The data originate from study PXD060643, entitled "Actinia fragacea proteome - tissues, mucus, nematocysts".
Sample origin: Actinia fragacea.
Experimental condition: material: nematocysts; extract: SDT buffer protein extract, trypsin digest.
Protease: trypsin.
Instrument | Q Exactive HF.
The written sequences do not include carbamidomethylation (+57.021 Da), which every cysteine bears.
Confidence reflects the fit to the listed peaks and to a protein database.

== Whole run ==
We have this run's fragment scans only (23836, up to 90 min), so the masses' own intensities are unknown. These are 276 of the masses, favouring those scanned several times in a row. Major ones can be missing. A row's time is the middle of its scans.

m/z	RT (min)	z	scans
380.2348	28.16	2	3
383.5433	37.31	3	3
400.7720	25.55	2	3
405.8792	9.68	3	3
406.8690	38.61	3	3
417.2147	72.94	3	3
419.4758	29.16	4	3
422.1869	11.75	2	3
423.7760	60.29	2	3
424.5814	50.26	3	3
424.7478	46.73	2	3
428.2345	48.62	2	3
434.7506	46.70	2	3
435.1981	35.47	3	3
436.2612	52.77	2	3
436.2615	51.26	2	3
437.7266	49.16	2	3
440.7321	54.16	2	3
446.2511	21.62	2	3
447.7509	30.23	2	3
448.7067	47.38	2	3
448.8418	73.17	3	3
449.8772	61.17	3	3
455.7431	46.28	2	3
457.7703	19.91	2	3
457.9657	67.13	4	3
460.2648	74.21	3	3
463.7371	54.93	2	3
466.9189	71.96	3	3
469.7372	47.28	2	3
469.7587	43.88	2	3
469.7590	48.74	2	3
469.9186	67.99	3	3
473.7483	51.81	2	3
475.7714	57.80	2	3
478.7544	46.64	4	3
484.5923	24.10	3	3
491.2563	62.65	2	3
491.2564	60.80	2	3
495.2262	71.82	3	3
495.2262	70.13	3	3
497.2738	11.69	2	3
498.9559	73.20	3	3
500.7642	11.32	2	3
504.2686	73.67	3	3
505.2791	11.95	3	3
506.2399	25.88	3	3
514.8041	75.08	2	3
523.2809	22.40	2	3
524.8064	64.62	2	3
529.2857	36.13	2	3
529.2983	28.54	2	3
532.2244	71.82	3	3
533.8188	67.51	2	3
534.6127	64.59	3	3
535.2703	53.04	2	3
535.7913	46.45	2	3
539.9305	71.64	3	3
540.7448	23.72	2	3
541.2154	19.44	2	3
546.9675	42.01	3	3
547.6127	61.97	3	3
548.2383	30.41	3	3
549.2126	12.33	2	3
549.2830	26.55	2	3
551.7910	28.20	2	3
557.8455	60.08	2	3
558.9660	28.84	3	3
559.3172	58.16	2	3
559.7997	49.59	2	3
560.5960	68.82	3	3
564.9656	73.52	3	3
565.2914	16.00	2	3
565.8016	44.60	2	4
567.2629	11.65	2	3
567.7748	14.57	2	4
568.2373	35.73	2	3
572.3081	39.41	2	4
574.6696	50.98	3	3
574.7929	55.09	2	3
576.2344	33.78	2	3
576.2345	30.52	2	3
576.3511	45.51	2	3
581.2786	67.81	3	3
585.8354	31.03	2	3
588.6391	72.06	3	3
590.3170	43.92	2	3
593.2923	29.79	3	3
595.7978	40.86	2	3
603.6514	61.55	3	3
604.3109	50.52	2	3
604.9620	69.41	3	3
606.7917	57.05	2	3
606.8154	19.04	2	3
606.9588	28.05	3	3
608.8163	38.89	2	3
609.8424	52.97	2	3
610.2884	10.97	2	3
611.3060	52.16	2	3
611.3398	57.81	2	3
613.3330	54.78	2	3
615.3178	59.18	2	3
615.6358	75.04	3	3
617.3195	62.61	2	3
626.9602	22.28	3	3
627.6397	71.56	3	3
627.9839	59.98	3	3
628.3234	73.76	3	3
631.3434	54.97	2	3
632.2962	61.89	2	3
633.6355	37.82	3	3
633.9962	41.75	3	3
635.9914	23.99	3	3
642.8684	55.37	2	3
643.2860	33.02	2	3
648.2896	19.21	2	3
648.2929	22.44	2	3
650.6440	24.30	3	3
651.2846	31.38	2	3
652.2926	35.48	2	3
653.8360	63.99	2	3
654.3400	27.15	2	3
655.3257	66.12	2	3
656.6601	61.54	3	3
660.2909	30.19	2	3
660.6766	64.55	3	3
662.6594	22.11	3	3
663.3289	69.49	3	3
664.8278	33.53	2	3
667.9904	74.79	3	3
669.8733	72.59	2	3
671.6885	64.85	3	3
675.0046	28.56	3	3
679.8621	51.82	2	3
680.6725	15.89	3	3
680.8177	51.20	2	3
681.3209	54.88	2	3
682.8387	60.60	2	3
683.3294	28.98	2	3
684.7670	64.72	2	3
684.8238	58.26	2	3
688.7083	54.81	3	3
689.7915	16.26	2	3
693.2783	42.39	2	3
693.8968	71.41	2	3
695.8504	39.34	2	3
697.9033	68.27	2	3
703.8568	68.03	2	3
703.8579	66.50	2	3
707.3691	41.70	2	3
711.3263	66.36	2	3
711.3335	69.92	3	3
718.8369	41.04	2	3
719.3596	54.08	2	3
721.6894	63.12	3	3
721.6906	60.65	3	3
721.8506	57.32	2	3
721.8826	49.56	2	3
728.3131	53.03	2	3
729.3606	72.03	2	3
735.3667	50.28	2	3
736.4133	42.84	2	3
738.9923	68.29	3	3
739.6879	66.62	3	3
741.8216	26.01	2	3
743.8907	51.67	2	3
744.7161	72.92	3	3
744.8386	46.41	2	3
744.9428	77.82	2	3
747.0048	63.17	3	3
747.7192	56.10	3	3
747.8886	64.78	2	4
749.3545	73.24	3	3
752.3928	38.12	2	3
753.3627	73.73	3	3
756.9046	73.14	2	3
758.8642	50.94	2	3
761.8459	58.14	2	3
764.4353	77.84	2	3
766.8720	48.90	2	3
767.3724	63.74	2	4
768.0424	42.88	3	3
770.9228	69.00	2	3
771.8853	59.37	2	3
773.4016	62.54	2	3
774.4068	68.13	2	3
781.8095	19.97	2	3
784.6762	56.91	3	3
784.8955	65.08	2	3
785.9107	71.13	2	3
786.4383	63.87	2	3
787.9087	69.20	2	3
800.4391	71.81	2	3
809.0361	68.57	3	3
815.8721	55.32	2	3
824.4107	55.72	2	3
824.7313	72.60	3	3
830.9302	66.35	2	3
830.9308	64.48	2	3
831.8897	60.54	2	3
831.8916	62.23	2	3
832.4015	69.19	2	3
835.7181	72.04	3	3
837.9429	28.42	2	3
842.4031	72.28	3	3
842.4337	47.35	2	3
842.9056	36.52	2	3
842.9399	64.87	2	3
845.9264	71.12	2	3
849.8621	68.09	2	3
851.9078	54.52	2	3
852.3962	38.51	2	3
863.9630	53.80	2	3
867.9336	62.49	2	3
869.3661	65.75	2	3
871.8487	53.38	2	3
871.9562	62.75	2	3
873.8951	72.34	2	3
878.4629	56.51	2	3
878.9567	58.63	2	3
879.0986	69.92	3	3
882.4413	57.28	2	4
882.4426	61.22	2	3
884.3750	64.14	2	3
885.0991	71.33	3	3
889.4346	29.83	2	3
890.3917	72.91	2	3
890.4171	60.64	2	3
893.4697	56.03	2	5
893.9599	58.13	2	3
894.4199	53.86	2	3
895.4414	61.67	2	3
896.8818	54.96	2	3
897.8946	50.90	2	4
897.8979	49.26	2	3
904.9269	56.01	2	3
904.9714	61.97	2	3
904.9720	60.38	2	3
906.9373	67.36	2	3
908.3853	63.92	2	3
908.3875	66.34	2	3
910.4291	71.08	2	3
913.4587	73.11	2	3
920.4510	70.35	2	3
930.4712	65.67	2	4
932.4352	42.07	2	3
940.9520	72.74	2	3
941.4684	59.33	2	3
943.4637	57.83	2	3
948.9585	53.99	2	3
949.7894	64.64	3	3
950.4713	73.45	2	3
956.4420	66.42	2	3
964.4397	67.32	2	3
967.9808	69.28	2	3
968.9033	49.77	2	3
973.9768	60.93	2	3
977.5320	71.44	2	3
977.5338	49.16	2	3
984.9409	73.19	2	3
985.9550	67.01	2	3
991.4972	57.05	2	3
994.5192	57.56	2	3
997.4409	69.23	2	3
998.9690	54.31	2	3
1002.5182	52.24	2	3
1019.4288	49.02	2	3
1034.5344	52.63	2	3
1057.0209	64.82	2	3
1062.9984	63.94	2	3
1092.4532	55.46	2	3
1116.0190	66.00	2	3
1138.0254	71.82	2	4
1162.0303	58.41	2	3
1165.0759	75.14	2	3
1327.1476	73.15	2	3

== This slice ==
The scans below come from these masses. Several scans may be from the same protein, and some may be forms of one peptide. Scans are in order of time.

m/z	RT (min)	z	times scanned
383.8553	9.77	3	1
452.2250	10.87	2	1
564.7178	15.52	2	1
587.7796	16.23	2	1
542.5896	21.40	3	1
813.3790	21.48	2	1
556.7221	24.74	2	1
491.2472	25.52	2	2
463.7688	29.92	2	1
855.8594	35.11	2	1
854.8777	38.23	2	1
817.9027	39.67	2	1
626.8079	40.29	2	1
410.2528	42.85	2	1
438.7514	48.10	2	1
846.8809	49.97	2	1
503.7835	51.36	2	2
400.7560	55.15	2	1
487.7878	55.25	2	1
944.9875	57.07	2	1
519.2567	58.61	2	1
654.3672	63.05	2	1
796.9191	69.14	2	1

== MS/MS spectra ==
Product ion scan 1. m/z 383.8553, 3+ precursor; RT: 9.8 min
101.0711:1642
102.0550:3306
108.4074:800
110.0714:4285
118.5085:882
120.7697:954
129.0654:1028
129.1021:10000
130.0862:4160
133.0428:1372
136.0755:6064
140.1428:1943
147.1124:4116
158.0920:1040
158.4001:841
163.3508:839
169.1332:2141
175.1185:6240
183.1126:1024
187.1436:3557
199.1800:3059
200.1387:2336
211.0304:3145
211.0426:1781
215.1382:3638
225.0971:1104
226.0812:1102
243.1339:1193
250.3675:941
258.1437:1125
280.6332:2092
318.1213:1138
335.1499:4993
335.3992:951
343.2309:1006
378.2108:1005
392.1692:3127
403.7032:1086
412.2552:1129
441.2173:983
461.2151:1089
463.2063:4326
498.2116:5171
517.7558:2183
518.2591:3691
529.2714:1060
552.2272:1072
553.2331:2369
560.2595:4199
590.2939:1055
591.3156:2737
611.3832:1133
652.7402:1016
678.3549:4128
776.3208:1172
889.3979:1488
Peptide matches:
#1 KTICSPAGCR [99%]
From: Uncharacterized protein LOC116297518 (LOC116297518, A0A6P8I943, Actinia tenebrosa)
Peak labels:
m/z 133.0428: immonium C(cam)
m/z 158.0920: y1-NH3
m/z 175.1185: y1
m/z 280.6332: y5(2+)
m/z 318.1213: y2-NH3
m/z 335.1499: y2
m/z 343.2309: b3
m/z 392.1692: y3
m/z 463.2063: y4
m/z 560.2595: y5
m/z 590.2939: b5

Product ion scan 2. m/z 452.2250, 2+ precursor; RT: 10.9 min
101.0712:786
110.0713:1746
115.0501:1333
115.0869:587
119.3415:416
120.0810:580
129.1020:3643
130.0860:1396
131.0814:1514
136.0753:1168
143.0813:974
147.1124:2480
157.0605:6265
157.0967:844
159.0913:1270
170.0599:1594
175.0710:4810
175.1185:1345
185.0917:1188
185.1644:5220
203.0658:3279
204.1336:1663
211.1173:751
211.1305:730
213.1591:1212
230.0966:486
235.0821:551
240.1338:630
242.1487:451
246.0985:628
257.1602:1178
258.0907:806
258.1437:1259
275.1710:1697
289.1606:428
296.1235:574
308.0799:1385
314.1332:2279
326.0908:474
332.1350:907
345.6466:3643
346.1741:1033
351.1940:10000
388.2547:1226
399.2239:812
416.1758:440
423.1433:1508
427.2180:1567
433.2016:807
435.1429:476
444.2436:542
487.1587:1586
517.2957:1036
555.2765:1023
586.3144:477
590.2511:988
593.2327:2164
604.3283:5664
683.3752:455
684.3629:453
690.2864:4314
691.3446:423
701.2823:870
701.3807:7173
Peptide matches:
#1 SDPSEIQK [99%]
From: Cathepsin B-like (LOC116293307, A0A6P8HVF3, Actinia tenebrosa)
Peak labels:
m/z 101.0712: immonium Q
m/z 129.1020: y1-H2O
m/z 130.0860: y1-NH3
m/z 147.1124: y1
m/z 175.0710: a2
m/z 203.0658: b2
m/z 257.1602: y2-H2O
m/z 258.1437: y2-NH3
m/z 275.1710: y2
m/z 296.1235: internal-PSE-H2O
m/z 314.1332: internal-PSE
m/z 351.1940: y6(2+)
m/z 388.2547: y3
m/z 427.2180: internal-PSEI
m/z 517.2957: y4
m/z 555.2765: internal-PSEIQ
m/z 586.3144: y5-H2O
m/z 604.3283: y5
m/z 683.3752: y6-H2O
m/z 701.3807: y6

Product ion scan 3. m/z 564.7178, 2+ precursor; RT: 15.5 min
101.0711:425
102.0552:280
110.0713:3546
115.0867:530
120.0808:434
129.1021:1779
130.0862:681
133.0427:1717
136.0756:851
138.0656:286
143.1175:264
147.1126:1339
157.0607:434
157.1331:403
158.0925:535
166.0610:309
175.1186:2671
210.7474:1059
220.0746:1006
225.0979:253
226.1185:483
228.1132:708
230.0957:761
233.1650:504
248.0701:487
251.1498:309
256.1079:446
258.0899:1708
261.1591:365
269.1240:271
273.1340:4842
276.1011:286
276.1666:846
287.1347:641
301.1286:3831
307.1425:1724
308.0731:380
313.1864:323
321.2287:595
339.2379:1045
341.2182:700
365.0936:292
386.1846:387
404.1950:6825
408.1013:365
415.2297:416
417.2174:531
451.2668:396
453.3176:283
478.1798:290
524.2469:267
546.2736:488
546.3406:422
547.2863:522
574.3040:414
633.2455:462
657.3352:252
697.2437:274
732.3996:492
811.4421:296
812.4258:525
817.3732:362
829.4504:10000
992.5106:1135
Peptide matches:
#1 CSCM[+15.9949]GIPCK [99%]
From: Uncharacterized protein LOC116297518 (LOC116297518, A0A6P8I943, Actinia tenebrosa)
Peak labels:
m/z 129.1021: y1-H2O
m/z 130.0862: y1-NH3
m/z 133.0427: a1
m/z 147.1126: y1
m/z 220.0746: a2
m/z 248.0701: b2
m/z 307.1425: y2
m/z 365.0936: internal-CM[+15.9949]G
m/z 386.1846: y3-H2O
m/z 404.1950: y3
m/z 408.1013: b3
m/z 478.1798: internal-CM[+15.9949]GI
m/z 574.3040: y5
m/z 657.3352: y6-CH4SO
m/z 817.3732: y7-CH4SO

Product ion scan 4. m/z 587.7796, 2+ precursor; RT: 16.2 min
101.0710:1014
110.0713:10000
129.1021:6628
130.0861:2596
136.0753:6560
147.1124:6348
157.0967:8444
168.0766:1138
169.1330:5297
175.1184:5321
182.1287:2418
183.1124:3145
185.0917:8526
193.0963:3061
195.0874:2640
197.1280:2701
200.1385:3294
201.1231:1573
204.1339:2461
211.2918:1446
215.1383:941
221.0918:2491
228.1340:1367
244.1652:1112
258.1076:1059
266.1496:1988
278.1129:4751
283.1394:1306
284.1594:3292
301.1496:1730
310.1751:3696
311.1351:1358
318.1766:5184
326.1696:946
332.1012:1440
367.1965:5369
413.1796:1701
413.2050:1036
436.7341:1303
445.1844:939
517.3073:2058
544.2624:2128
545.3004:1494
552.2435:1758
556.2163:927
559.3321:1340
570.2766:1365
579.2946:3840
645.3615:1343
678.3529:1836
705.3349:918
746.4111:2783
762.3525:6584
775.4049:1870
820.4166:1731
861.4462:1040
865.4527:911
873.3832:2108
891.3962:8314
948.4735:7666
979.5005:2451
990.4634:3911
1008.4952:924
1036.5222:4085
Peptide matches:
#1 SPVEGCNINGK [99%]
From: Uncharacterized protein LOC116287167 (LOC116287167, A0A6P8GZS5, Actinia tenebrosa)
Peak labels:
m/z 129.1021: y1-H2O
m/z 130.0861: y1-NH3
m/z 147.1124: y1
m/z 157.0967: a2
m/z 185.0917: b2
m/z 204.1339: y2
m/z 266.1496: b3-H2O
m/z 284.1594: b3
m/z 301.1496: y3-NH3
m/z 318.1766: y3
m/z 326.1696: internal-PVE
m/z 332.1012: internal-GCN
m/z 413.2050: b4
m/z 445.1844: internal-GCNI
m/z 544.2624: y10(2+)
m/z 545.3004: y5
m/z 705.3349: y6
m/z 762.3525: y7
m/z 873.3832: y8-H2O
m/z 891.3962: y8
m/z 990.4634: y9

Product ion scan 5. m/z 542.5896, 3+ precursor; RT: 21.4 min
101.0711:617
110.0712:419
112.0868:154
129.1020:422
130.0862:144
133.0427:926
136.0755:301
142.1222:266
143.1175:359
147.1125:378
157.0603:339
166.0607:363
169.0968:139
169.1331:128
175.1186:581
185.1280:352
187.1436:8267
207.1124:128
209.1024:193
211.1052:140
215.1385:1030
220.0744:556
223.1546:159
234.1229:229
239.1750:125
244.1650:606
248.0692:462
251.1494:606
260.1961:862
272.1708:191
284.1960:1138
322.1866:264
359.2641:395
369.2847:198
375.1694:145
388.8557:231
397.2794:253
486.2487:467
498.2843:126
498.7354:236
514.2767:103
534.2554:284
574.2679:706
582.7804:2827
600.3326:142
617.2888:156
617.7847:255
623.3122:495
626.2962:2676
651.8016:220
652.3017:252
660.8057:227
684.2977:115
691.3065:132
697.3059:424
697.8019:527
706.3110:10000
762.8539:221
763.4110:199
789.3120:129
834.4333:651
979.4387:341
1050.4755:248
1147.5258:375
Peptide matches:
#1 TICSPAGCRPTYSR [99%]
From: Uncharacterized protein LOC116297518 (LOC116297518, A0A6P8I943, Actinia tenebrosa)
Peak labels:
m/z 112.0868: immonium R-NH3
m/z 133.0427: immonium C(cam)
m/z 136.0755: immonium Y
m/z 169.0968: internal-PA
m/z 175.1186: y1
m/z 187.1436: a2
m/z 215.1385: b2
m/z 220.0744: internal-CS-CO
m/z 248.0692: internal-CS
m/z 375.1694: b3
m/z 498.7354: y8(2+)
m/z 534.2554: y9(2+)
m/z 574.2679: y10-NH3(2+)
m/z 582.7804: y10(2+)
m/z 617.2888: y11-H2O(2+)
m/z 617.7847: y11-NH3(2+)
m/z 623.3122: y5
m/z 626.2962: y11(2+)
m/z 697.3059: y12-H2O(2+)
m/z 697.8019: y12-NH3(2+)
m/z 706.3110: y12(2+)
m/z 762.8539: y13(2+)
m/z 979.4387: y8-NH3
m/z 1050.4755: y9-NH3
m/z 1147.5258: y10-NH3

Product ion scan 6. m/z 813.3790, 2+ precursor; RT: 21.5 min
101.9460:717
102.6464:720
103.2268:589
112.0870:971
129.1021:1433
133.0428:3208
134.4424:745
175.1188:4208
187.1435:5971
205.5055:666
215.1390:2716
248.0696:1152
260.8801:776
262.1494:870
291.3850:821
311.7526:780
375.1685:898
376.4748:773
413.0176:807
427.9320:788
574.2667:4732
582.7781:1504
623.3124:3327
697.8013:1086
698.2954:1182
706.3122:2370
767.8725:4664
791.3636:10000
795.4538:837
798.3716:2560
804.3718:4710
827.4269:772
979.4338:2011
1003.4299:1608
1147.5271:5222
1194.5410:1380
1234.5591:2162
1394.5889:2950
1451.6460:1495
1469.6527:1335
The same neutral mass as scan 5, in a different charge state and at about the same time. The peaks in common include that scan's b2, b3, y1, y5, y10(2+) and y12(2+).
Peptide matches:
#1 TICSPAGCRPTYSR [90%]
From: Uncharacterized protein LOC116297518 (LOC116297518, A0A6P8I943, Actinia tenebrosa)
Peak labels:
m/z 112.0870: immonium R-NH3
m/z 133.0428: immonium C(cam)
m/z 175.1188: y1
m/z 187.1435: a2
m/z 215.1390: b2
m/z 248.0696: internal-CS
m/z 262.1494: y2
m/z 375.1685: b3
m/z 574.2667: y10-NH3(2+)
m/z 582.7781: y10(2+)
m/z 623.3124: y5
m/z 697.8013: y12-NH3(2+)
m/z 706.3122: y12(2+)
m/z 804.3718: precursor-H2O(2+)
m/z 979.4338: y8-NH3
m/z 1003.4299: b9
m/z 1147.5271: y10-NH3
m/z 1234.5591: y11-NH3
m/z 1394.5889: y12-NH3
m/z 1451.6460: b13

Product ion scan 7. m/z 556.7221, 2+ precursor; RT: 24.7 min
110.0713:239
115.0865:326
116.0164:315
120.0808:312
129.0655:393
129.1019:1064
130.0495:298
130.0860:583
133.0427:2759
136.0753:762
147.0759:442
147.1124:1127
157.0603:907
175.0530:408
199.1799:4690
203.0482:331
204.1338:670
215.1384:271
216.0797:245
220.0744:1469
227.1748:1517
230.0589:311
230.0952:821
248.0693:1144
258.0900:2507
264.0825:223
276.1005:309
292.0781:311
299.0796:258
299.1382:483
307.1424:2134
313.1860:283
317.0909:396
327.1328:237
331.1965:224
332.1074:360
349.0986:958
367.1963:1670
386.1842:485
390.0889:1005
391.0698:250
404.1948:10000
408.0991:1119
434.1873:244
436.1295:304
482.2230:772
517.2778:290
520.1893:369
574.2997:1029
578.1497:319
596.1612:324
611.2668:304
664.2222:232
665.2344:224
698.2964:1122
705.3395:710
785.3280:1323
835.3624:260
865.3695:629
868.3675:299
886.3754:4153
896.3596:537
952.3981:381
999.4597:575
Relative to scan 3, the neutral mass is about 15.99 Da lighter. Recurring here: that scan's b2, b3, y1, y2, y3 and y5.
Peptide matches:
#1 CSCMGIPCK [99%]
From: Uncharacterized protein LOC116297518 (LOC116297518, A0A6P8I943, Actinia tenebrosa)
Peak labels:
m/z 129.1019: y1-H2O
m/z 130.0860: y1-NH3
m/z 133.0427: a1
m/z 147.1124: y1
m/z 220.0744: a2
m/z 230.0589: b2-H2O
m/z 230.0952: internal-PC-CO
m/z 248.0693: b2
m/z 258.0900: internal-PC
m/z 264.0825: internal-CM-CO
m/z 292.0781: internal-CM
m/z 307.1424: y2
m/z 349.0986: internal-CMG
m/z 386.1842: y3-H2O
m/z 390.0889: b3-H2O
m/z 404.1948: y3
m/z 408.0991: b3
m/z 436.1295: internal-SCMG
m/z 517.2778: y4
m/z 574.2997: y5
m/z 578.1497: b5-H2O
m/z 596.1612: b5
m/z 705.3395: y6
m/z 865.3695: y7
m/z 952.3981: y8
Probable second peptide in the scan: LLTSSEDYGK (2+, m/z 556.78): y2 204.1338, b2 227.1748, y3 367.1963, y4 482.2230, y5 611.2668, y6 698.2964, y7 785.3280, y8 886.3754, y9 999.4597

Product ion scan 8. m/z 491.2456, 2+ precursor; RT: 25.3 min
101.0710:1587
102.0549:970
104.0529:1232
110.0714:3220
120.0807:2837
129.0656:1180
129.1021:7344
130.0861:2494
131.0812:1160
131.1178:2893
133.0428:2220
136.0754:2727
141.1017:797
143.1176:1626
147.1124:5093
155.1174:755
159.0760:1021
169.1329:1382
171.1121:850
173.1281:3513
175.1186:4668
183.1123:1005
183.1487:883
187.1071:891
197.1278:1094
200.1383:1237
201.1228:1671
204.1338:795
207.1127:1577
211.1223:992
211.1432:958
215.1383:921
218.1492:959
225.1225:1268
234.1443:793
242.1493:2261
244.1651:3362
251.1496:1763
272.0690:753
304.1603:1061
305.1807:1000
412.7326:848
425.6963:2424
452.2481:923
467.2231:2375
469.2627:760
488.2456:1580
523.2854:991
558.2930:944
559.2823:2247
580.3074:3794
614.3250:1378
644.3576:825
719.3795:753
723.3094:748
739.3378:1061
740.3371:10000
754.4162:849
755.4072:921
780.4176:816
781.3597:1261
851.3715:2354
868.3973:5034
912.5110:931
Peptide matches:
#1 IQCLYER [99%]
From: Squamous cell carcinoma antigen recognized by T-cells 3-like (LOC116305737, A0A6P8IW49, Actinia tenebrosa)
Peak labels:
m/z 101.0710: immonium Q
m/z 102.0549: immonium E
m/z 133.0428: immonium C(cam)
m/z 136.0754: immonium Y
m/z 175.1186: y1
m/z 225.1225: b2-NH3
m/z 242.1493: b2
m/z 304.1603: y2
m/z 425.6963: y6-H2O(2+)
m/z 467.2231: y3
m/z 580.3074: y4
m/z 723.3094: y5-NH3
m/z 740.3371: y5
m/z 851.3715: y6-NH3
m/z 868.3973: y6

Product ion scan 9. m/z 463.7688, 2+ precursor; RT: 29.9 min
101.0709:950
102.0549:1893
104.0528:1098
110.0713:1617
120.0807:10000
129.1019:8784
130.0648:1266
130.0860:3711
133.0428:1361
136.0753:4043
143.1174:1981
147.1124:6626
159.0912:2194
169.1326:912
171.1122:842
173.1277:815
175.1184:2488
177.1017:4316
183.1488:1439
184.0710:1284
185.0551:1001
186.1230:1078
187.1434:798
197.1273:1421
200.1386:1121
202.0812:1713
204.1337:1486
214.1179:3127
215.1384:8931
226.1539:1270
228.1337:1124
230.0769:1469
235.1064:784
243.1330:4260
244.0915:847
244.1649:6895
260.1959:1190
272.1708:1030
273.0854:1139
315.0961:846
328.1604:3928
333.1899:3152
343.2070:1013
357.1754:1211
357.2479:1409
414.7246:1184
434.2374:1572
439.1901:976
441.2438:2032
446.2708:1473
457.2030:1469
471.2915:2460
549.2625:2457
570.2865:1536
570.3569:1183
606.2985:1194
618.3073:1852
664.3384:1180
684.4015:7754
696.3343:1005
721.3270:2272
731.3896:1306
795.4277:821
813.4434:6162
Peptide matches:
#1 IENVNLPK [99%]
From: Protein ERGIC-53-like (LOC116302416, A0A6P8ILB3, Actinia tenebrosa)
Peak labels:
m/z 102.0549: immonium E
m/z 129.1019: y1-H2O
m/z 130.0860: y1-NH3
m/z 147.1124: y1
m/z 215.1384: a2
m/z 226.1539: y2-H2O
m/z 243.1330: b2
m/z 244.1649: y2
m/z 328.1604: internal-NVN
m/z 357.1754: b3
m/z 357.2479: y3
m/z 441.2438: internal-NVNL
m/z 457.2030: internal-ENVN
m/z 471.2915: y4
m/z 570.2865: b5
m/z 570.3569: y5
m/z 684.4015: y6
m/z 795.4277: y7-H2O
m/z 813.4434: y7

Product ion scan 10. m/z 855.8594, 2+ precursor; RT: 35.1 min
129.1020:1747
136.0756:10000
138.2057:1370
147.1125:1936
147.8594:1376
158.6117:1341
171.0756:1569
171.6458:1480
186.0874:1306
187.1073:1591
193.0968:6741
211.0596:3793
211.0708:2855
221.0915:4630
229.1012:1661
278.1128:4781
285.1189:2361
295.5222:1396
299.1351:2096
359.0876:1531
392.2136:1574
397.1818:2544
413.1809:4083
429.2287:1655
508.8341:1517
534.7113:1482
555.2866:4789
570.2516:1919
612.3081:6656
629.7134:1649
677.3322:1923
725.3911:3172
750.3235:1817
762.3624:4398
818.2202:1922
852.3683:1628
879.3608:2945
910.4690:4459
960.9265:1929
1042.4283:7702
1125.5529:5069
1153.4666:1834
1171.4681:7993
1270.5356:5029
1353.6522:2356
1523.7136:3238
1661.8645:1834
Peptide matches:
#1 GYGYVEYEDENSASK [99%]
From: Squamous cell carcinoma antigen recognized by T-cells 3-like (LOC116305737, A0A6P8IW49, Actinia tenebrosa)
Peak labels:
m/z 129.1020: y1-H2O
m/z 136.0756: immonium Y
m/z 147.1125: y1
m/z 193.0968: a2
m/z 221.0915: b2
m/z 278.1128: b3
m/z 392.2136: y4
m/z 750.3235: y7
m/z 879.3608: y8
m/z 1042.4283: y9
m/z 1153.4666: y10-H2O
m/z 1171.4681: y10
m/z 1270.5356: y11

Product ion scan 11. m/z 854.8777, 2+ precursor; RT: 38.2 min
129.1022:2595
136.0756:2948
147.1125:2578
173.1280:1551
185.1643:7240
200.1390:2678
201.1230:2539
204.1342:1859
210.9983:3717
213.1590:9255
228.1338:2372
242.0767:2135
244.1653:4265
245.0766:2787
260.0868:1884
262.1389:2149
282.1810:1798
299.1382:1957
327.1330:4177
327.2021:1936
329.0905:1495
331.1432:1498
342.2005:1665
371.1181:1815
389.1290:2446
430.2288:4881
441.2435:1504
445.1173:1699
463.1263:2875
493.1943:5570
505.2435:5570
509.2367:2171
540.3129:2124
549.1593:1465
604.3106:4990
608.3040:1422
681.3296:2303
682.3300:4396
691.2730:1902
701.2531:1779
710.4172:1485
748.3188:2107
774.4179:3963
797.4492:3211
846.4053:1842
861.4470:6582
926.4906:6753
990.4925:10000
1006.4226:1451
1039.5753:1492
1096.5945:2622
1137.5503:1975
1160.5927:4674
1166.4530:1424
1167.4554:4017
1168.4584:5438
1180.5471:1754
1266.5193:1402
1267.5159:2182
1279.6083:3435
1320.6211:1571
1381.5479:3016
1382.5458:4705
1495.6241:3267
Peptide matches:
#1 GSDECGIESGIVGGM[+15.9949]PK [99%]
From: Cathepsin B-like (LOC116293307, A0A6P8HVF3, Actinia tenebrosa)
Peak labels:
m/z 129.1022: y1-H2O
m/z 147.1125: y1
m/z 242.0767: b3-H2O
m/z 244.1653: y2
m/z 260.0868: b3
m/z 327.2021: y3-CH4SO
m/z 331.1432: internal-CGI
m/z 371.1181: b4-H2O
m/z 389.1290: b4
m/z 441.2435: y5-CH4SO
m/z 505.2435: y5
m/z 540.3129: y6-CH4SO
m/z 549.1593: b5
m/z 604.3106: y6
m/z 701.2531: b7-H2O
m/z 710.4172: y8-CH4SO
m/z 774.4179: y8
m/z 797.4492: y9-CH4SO
m/z 861.4470: y9
m/z 926.4906: y10-CH4SO
m/z 990.4925: y10
m/z 1039.5753: y11-CH4SO
m/z 1096.5945: y12-CH4SO
m/z 1160.5927: y12
m/z 1320.6211: y13

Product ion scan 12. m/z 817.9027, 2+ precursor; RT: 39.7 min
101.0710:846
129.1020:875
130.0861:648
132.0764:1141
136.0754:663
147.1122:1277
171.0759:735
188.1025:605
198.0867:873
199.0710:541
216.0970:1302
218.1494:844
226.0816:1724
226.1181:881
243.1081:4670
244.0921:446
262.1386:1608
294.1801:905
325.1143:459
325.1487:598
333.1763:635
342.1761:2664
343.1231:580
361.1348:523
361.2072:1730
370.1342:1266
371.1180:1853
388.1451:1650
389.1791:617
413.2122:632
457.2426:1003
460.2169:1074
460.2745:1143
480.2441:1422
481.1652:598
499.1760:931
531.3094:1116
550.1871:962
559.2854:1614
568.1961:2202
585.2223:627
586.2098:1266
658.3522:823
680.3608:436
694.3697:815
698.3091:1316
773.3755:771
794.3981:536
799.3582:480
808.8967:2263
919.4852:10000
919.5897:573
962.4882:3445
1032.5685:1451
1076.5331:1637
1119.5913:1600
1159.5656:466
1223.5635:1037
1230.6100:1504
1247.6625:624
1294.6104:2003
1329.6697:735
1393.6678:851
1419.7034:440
Peptide matches:
#1 QSGDQSLPQYAVVDK [99%]
From: Uncharacterized protein LOC116304196 (LOC116304196, A0A6P8IS77, Actinia tenebrosa)
Peak labels:
m/z 101.0710: a1
m/z 129.1020: y1-H2O
m/z 130.0861: y1-NH3
m/z 136.0754: immonium Y
m/z 147.1122: y1
m/z 188.1025: a2
m/z 198.0867: b2-H2O
m/z 199.0710: b2-NH3
m/z 216.0970: b2
m/z 226.1181: internal-PQ
m/z 244.0921: internal-DQ
m/z 262.1386: y2
m/z 361.2072: y3
m/z 370.1342: b4-H2O
m/z 371.1180: b4-NH3
m/z 388.1451: b4
m/z 389.1791: internal-PQY
m/z 460.2169: internal-PQYA
m/z 460.2745: y4
m/z 499.1760: b5-NH3
m/z 531.3094: y5
m/z 559.2854: internal-PQYAV
m/z 585.2223: b6-H2O
m/z 586.2098: b6-NH3
m/z 658.3522: internal-PQYAVV
m/z 694.3697: y6
m/z 698.3091: b7-H2O
m/z 808.8967: precursor-H2O(2+)
m/z 919.4852: y8
m/z 1032.5685: y9
m/z 1119.5913: y10
m/z 1247.6625: y11
m/z 1419.7034: y13
Probable second peptide in the scan: NQVAM[+15.9949]NPANTVFDAK (2+, m/z 818.39): y2 218.1494, b2 243.1081, y3 333.1763, b3 342.1761, b4 413.2122, y4 480.2441, y6 680.3608, y7 794.3981, y9 962.4882, y10 1076.5331, y11 1223.5635, y12 1294.6104, y13 1393.6678

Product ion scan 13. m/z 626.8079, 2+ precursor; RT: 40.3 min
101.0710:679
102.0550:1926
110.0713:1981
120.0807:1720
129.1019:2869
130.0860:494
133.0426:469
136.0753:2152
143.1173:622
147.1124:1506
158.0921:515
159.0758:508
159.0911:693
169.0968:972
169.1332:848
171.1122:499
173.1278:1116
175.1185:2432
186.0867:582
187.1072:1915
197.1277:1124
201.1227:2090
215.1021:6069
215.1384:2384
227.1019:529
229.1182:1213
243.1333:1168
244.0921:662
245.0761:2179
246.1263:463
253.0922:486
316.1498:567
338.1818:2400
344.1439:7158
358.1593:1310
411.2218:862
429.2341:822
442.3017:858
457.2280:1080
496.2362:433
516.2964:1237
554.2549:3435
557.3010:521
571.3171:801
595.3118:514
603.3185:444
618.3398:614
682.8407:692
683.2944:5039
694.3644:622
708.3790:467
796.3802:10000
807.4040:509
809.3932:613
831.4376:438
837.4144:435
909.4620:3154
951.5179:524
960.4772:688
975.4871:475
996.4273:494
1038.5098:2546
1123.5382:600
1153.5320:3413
Peptide matches: unassigned

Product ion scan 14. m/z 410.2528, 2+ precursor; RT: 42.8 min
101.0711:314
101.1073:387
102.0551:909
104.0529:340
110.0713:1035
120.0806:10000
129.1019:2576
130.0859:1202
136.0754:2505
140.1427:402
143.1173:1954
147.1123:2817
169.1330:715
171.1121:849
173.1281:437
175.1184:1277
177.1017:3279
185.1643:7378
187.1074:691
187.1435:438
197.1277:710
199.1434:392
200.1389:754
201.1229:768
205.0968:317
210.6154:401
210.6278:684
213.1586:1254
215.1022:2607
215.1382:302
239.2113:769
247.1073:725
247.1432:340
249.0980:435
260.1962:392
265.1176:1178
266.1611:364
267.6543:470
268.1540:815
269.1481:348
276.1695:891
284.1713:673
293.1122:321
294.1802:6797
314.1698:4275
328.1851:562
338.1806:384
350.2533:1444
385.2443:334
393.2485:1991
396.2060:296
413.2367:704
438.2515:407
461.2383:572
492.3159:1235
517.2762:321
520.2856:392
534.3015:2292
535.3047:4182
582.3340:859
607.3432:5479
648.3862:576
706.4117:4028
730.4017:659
Peptide matches:
#1 IVDVVFK [99%]
From: 5-oxoprolinase-like (LOC116292573, A0A6P8HIV0, Actinia tenebrosa)
Peak labels:
m/z 101.1073: immonium K
m/z 120.0806: immonium F
m/z 129.1019: y1-H2O
m/z 130.0859: y1-NH3
m/z 147.1123: y1
m/z 185.1643: a2
m/z 187.1074: internal-VD-CO
m/z 199.1434: internal-VV
m/z 213.1586: b2
m/z 215.1022: internal-VD
m/z 247.1432: internal-VF
m/z 276.1695: y2-H2O
m/z 294.1802: y2
m/z 314.1698: internal-VDV
m/z 328.1851: b3
m/z 393.2485: y3
m/z 413.2367: internal-VDVV
m/z 461.2383: internal-DVVF
m/z 492.3159: y4
m/z 607.3432: y5
m/z 706.4117: y6

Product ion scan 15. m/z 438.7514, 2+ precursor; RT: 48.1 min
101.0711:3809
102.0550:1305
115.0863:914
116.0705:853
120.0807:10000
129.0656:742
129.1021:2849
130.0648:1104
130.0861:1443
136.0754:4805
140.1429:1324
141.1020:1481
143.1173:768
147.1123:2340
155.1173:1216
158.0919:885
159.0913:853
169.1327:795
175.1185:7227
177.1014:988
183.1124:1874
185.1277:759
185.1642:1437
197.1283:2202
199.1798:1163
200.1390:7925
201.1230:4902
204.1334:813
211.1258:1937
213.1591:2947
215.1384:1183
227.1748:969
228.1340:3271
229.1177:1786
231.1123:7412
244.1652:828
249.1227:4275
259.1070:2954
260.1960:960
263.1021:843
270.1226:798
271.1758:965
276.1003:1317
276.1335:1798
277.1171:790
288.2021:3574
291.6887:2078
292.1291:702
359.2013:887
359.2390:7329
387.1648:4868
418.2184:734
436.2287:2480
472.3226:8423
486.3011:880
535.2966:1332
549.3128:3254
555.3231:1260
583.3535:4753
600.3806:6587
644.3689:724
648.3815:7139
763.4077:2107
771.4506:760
Peptide matches:
#1 EFQLALR [90%]
From: Uncharacterized protein LOC116288602 (LOC116288602, A0A6P8HF94, Actinia tenebrosa)
Peak labels:
m/z 101.0711: immonium Q
m/z 102.0550: a1
m/z 120.0807: immonium F
m/z 158.0919: y1-NH3
m/z 175.1185: y1
m/z 249.1227: a2
m/z 259.1070: b2-H2O
m/z 271.1758: y2-NH3
m/z 277.1171: b2
m/z 288.2021: y2
m/z 359.2390: y3
m/z 387.1648: b3-H2O
m/z 472.3226: y4
m/z 583.3535: y5-NH3
m/z 600.3806: y5

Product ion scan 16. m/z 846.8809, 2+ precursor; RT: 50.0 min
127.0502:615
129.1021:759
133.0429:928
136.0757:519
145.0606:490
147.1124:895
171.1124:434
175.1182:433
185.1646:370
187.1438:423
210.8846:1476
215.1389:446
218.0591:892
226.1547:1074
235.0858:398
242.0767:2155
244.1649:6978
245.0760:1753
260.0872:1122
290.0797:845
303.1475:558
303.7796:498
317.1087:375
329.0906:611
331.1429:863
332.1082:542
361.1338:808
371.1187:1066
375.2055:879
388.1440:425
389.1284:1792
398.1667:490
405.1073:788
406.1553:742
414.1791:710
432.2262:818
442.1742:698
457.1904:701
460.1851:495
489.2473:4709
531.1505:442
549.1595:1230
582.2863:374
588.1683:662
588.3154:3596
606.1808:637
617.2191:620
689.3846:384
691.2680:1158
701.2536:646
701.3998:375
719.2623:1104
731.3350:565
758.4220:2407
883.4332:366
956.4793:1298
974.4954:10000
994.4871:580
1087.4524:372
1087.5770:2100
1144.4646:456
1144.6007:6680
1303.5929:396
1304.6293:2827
Compared with scan 11, this peptide measures about 15.99 Da lighter. Recurring here: scan 11's b3, b4, b5, y1 and y2. Moved by the same mass: that scan's y5 to 489.2473, y6 to 588.3154, y8 to 758.4220, y10 to 974.4954, y12 to 1144.6007.
Peptide matches:
#1 GSDECGIESGIVGGMPK [99%]
From: Cathepsin B-like (LOC116293307, A0A6P8HVF3, Actinia tenebrosa)
Peak labels:
m/z 127.0502: b2-H2O
m/z 129.1021: y1-H2O
m/z 133.0429: immonium C(cam)
m/z 145.0606: b2
m/z 147.1124: y1
m/z 171.1124: internal-GI
m/z 218.0591: internal-CG
m/z 226.1547: y2-H2O
m/z 242.0767: b3-H2O
m/z 244.1649: y2
m/z 245.0760: internal-DE
m/z 260.0872: b3
m/z 290.0797: internal-EC
m/z 331.1429: internal-CGI
m/z 332.1082: internal-SDE
m/z 361.1338: a4
m/z 371.1187: b4-H2O
m/z 375.2055: y3
m/z 389.1284: b4
m/z 405.1073: internal-DEC
m/z 432.2262: y4
m/z 460.1851: internal-ECGI
m/z 489.2473: y5
m/z 531.1505: b5-H2O
m/z 549.1595: b5
m/z 588.1683: b6-H2O
m/z 588.3154: y6
m/z 606.1808: b6
m/z 691.2680: a7
m/z 701.2536: b7-H2O
m/z 701.3998: y7
m/z 719.2623: b7
m/z 758.4220: y8
m/z 956.4793: y10-H2O
m/z 974.4954: y10
m/z 1087.5770: y11
m/z 1144.6007: y12
m/z 1304.6293: y13

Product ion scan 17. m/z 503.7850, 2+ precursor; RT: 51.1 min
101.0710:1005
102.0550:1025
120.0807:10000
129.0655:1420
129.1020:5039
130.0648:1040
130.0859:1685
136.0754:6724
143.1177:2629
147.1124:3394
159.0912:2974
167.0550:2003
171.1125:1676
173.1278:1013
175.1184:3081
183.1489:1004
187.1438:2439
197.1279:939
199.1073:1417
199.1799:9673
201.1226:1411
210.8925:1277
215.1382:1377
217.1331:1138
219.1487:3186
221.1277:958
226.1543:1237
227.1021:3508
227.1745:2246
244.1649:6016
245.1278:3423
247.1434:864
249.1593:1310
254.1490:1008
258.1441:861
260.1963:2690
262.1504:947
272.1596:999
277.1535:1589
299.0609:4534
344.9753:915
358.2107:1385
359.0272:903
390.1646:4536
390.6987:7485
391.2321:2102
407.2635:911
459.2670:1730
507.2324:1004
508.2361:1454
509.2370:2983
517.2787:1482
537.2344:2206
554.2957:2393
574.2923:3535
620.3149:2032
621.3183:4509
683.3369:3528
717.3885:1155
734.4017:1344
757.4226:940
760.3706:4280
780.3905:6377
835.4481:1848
Peptide matches:
#1 LLPEYFPK [99%]
From: 5-oxoprolinase-like (LOC116292573, A0A6P8HIV0, Actinia tenebrosa)
Peak labels:
m/z 102.0550: immonium E
m/z 120.0807: immonium F
m/z 129.1020: y1-H2O
m/z 130.0859: y1-NH3
m/z 136.0754: immonium Y
m/z 147.1124: y1
m/z 199.1799: a2
m/z 226.1543: y2-H2O
m/z 227.1745: b2
m/z 244.1649: y2
m/z 390.1646: internal-PEY
m/z 390.6987: y6(2+)
m/z 391.2321: y3
m/z 537.2344: internal-PEYF
m/z 554.2957: y4
m/z 683.3369: y5
m/z 780.3905: y6

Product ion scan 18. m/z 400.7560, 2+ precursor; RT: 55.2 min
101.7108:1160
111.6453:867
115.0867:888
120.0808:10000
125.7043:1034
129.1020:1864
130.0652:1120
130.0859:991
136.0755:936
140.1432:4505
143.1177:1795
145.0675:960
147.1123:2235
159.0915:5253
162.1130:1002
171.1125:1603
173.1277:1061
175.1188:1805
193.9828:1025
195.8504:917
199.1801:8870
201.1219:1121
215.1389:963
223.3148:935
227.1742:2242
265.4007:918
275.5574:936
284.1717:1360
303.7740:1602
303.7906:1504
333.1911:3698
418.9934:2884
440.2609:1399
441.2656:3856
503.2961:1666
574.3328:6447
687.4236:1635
Peptide matches:
#1 LLAGLWK [98%]
From: Phospholipase D3-like (LOC116287953, A0A6P8H4Z5, Actinia tenebrosa)
Peak labels:
m/z 129.1020: y1-H2O
m/z 130.0859: y1-NH3
m/z 147.1123: y1
m/z 159.0915: immonium W
m/z 199.1801: a2
m/z 227.1742: b2
m/z 333.1911: y2
m/z 503.2961: y4
m/z 574.3328: y5

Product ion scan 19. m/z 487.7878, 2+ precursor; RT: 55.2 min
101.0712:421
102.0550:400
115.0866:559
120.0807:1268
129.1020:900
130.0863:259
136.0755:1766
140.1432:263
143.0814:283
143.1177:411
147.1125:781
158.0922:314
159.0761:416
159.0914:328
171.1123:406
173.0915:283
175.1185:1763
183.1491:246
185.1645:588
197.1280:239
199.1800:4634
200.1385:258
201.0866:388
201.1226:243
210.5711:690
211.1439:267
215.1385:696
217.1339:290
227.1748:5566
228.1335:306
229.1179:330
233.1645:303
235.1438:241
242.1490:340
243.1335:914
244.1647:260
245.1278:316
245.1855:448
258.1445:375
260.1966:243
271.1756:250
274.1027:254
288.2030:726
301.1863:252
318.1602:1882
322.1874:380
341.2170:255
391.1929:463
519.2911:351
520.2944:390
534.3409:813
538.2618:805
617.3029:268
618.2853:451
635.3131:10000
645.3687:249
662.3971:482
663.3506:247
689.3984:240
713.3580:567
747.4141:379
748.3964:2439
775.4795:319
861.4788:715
Peptide matches:
#1 ILIPFSER [99%]
From: PH and SEC7 domain-containing protein 1-like isoform X1 (LOC116302920, A0A6P8IMZ7, Actinia tenebrosa)
Peak labels:
m/z 102.0550: immonium E
m/z 120.0807: immonium F
m/z 158.0922: y1-NH3
m/z 175.1185: y1
m/z 183.1491: internal-IP-CO
m/z 199.1800: a2
m/z 211.1439: internal-IP
m/z 217.1339: internal-PF-CO
m/z 227.1748: b2
m/z 245.1278: internal-PF
m/z 318.1602: y5(2+)
m/z 391.1929: y3
m/z 538.2618: y4
m/z 617.3029: y5-H2O
m/z 618.2853: y5-NH3
m/z 635.3131: y5
m/z 748.3964: y6
m/z 861.4788: y7

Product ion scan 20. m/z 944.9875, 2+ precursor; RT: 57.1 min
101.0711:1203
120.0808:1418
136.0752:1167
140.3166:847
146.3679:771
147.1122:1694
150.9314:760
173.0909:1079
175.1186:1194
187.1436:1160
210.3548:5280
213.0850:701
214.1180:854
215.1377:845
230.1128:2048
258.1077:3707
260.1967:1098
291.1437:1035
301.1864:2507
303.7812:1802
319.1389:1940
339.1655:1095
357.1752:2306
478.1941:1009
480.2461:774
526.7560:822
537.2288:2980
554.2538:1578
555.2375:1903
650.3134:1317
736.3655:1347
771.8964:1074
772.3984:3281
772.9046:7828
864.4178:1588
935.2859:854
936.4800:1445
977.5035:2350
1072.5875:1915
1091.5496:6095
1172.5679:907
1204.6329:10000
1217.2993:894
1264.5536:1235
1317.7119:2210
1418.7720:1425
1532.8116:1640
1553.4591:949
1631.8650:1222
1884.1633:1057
Peptide matches:
#1 QEVNTIINLQQQMTTK [90%]
From: Protein ERGIC-53-like (LOC116302416, A0A6P8ILB3, Actinia tenebrosa)
Peak labels:
m/z 101.0711: a1
m/z 147.1122: y1
m/z 187.1436: internal-TI-CO
m/z 214.1180: internal-VN
m/z 215.1377: internal-TI
m/z 230.1128: a2
m/z 258.1077: b2
m/z 339.1655: b3-H2O
m/z 357.1752: b3
m/z 480.2461: y4
m/z 554.2538: b5-H2O
m/z 555.2375: b5-NH3
m/z 736.3655: y6
m/z 864.4178: y7
m/z 936.4800: precursor-NH3(2+)
m/z 977.5035: y8
m/z 1091.5496: y9
m/z 1204.6329: y10
m/z 1317.7119: y11
m/z 1418.7720: y12
m/z 1532.8116: y13
m/z 1631.8650: y14

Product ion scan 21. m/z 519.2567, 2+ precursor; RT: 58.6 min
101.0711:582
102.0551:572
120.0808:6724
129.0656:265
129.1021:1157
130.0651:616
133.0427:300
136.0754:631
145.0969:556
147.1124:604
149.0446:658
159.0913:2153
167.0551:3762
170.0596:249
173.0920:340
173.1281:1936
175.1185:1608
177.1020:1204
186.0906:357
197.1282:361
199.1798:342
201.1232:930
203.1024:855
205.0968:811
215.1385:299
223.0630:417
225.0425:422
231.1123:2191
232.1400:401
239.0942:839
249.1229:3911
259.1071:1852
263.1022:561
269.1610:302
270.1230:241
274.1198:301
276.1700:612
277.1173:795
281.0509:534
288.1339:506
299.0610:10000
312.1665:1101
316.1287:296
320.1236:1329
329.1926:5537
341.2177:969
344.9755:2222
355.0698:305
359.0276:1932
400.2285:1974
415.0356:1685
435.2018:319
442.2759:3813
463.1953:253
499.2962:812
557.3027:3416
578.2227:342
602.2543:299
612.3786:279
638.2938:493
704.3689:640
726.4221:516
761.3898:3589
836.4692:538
Peptide matches:
#1 EFGFDIPGR [99%]
From: 5-oxoprolinase-like (LOC116292573, A0A6P8HIV0, Actinia tenebrosa)
Peak labels:
m/z 102.0551: a1
m/z 120.0808: immonium F
m/z 175.1185: y1
m/z 177.1020: internal-FG-CO
m/z 205.0968: internal-FG
m/z 232.1400: y2
m/z 249.1229: a2
m/z 259.1071: b2-H2O
m/z 263.1022: internal-FD
m/z 277.1173: b2
m/z 312.1665: y3-NH3
m/z 316.1287: b3-H2O
m/z 320.1236: internal-GFD
m/z 329.1926: y3
m/z 442.2759: y4
m/z 463.1953: b4-H2O
m/z 557.3027: y5
m/z 578.2227: b5-H2O
m/z 704.3689: y6
m/z 761.3898: y7

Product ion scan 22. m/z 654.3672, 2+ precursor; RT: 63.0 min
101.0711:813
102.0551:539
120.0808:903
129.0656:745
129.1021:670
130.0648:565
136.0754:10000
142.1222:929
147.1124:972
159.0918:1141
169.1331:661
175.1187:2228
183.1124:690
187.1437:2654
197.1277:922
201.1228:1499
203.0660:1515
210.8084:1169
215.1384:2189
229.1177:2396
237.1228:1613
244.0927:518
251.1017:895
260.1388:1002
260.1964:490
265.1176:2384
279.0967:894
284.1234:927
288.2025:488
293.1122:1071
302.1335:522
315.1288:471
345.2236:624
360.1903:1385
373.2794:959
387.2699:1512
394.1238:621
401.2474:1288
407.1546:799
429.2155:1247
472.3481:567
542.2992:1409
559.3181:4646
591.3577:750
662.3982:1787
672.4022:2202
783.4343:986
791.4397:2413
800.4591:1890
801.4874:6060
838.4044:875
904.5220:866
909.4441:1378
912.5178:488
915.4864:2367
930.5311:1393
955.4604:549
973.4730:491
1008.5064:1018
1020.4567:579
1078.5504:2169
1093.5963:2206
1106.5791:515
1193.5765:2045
Peptide matches:
#1 LTYEPTMVLLK [99%]
From: Phosphatidylinositol 3,4,5-trisphosphate 3-phosphatase and dual-specificity protein phosphatase PTEN (LOC116302926, A0A6P8IPA3, Actinia tenebrosa)
Peak labels:
m/z 102.0551: immonium E
m/z 129.1021: y1-H2O
m/z 136.0754: immonium Y
m/z 147.1124: y1
m/z 187.1437: a2
m/z 197.1277: b2-H2O
m/z 215.1384: b2
m/z 260.1964: y2
m/z 360.1903: b3-H2O
m/z 373.2794: y3
m/z 401.2474: y7(2+)
m/z 429.2155: internal-PTMV
m/z 472.3481: y4
m/z 542.2992: internal-PTMVL
m/z 801.4874: y7
m/z 912.5178: y8-H2O
m/z 930.5311: y8
m/z 1093.5963: y9
Probable second peptide in the scan: IDYDQIGDVLR (2+, m/z 653.84): y1 175.1187, b2 229.1177, y2 288.2025, y3 387.2699, y5 559.3181, y6 672.4022, y7 800.4591, y8 915.4864, y9 1078.5504, y10 1193.5765

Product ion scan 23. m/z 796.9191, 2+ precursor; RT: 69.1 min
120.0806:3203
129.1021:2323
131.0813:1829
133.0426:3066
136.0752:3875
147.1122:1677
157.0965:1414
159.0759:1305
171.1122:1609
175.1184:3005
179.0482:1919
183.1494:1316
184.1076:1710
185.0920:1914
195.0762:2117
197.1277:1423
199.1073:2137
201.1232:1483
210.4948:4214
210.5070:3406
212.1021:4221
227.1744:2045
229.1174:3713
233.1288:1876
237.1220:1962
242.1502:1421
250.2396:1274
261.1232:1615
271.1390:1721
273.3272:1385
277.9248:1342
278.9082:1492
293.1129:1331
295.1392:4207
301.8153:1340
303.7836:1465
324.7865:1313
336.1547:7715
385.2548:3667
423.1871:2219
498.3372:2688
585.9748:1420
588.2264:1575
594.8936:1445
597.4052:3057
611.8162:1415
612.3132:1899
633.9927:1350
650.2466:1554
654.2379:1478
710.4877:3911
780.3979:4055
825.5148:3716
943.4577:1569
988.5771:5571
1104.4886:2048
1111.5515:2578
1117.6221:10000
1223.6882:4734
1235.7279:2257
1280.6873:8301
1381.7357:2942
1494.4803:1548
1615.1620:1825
Peptide matches:
#1 NPTYEYDIVLPIR [99%]
From: Uncharacterized protein LOC116297518 (LOC116297518, A0A6P8I943, Actinia tenebrosa)
Peak labels:
m/z 136.0752: immonium Y
m/z 175.1184: y1
m/z 184.1076: a2
m/z 195.0762: b2-NH3
m/z 212.1021: b2
m/z 295.1392: b3-H2O
m/z 385.2548: y3
m/z 498.3372: y4
m/z 588.2264: b5-NH3
m/z 597.4052: y5
m/z 710.4877: y6
m/z 825.5148: y7
m/z 988.5771: y8
m/z 1117.6221: y9
m/z 1280.6873: y10
m/z 1381.7357: y11

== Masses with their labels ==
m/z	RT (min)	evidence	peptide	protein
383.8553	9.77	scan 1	KTICSPAGCR	Uncharacterized protein LOC116297518 (A0A6P8I943)
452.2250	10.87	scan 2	SDPSEIQK	Cathepsin B-like (A0A6P8HVF3)
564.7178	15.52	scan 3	CSCM[+15.9949]GIPCK	Uncharacterized protein LOC116297518 (A0A6P8I943)
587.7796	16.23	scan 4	SPVEGCNINGK	Uncharacterized protein LOC116287167 (A0A6P8GZS5)
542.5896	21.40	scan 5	TICSPAGCRPTYSR	Uncharacterized protein LOC116297518 (A0A6P8I943)
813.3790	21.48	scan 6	TICSPAGCRPTYSR	Uncharacterized protein LOC116297518 (A0A6P8I943)
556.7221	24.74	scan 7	CSCMGIPCK	Uncharacterized protein LOC116297518 (A0A6P8I943)
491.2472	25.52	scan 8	IQCLYER	Squamous cell carcinoma antigen recognized by T-cells 3-like (A0A6P8IW49)
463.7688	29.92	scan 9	IENVNLPK	Protein ERGIC-53-like (A0A6P8ILB3)
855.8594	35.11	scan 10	GYGYVEYEDENSASK	Squamous cell carcinoma antigen recognized by T-cells 3-like (A0A6P8IW49)
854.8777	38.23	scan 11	GSDECGIESGIVGGM[+15.9949]PK	Cathepsin B-like (A0A6P8HVF3)
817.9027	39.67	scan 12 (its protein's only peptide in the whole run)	QSGDQSLPQYAVVDK	Uncharacterized protein LOC116304196 (A0A6P8IS77) (rests on one peptide)
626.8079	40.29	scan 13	no label	-
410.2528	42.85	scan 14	IVDVVFK	5-oxoprolinase-like (A0A6P8HIV0)
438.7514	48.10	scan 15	EFQLALR	Uncharacterized protein LOC116288602 (A0A6P8HF94)
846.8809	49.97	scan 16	GSDECGIESGIVGGMPK	Cathepsin B-like (A0A6P8HVF3)
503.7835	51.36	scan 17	LLPEYFPK	5-oxoprolinase-like (A0A6P8HIV0)
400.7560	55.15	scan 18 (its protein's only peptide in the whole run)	LLAGLWK	Phospholipase D3-like (A0A6P8H4Z5) (rests on one peptide)
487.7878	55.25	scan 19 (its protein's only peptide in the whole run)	ILIPFSER	PH and SEC7 domain-containing protein 1-like isoform X1 (A0A6P8IMZ7) (rests on one peptide)
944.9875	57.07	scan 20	QEVNTIINLQQQMTTK	Protein ERGIC-53-like (A0A6P8ILB3)
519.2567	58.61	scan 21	EFGFDIPGR	5-oxoprolinase-like (A0A6P8HIV0)
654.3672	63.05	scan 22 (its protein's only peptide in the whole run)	LTYEPTMVLLK	Phosphatidylinositol 3,4,5-trisphosphate 3-phosphatase and dual-specificity protein phosphatase PTEN (A0A6P8IPA3) (rests on one peptide)
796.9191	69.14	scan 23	NPTYEYDIVLPIR	Uncharacterized protein LOC116297518 (A0A6P8I943)

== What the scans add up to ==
- Scans 1, 3, 5, 6, 7 and 23: 4 peptides of Uncharacterized protein LOC116297518 (LOC116297518, A0A6P8I943, Actinia tenebrosa). These scans cover residues 66-74, 100-114 and 136-148 of its 272 residues.
- Scans 2, 11 and 16: 2 peptides of Cathepsin B-like (LOC116293307, A0A6P8HVF3, Actinia tenebrosa). These scans cover residues 234-241 and 315-331 of its 333 residues.
- Scans 8 and 10: 2 peptides of Squamous cell carcinoma antigen recognized by T-cells 3-like (LOC116305737, A0A6P8IW49, Actinia tenebrosa). These scans cover residues 299-305 and 667-681 of its 778 residues.
- Scans 9 and 20: 2 peptides of Protein ERGIC-53-like (LOC116302416, A0A6P8ILB3, Actinia tenebrosa). These scans cover residues 219-226 and 370-385 of its 490 residues.
- Scans 14, 17 and 21: 3 peptides of 5-oxoprolinase-like (LOC116292573, A0A6P8HIV0, Actinia tenebrosa). These scans cover residues 407-414, 600-608 and 1022-1028 of its 1234 residues.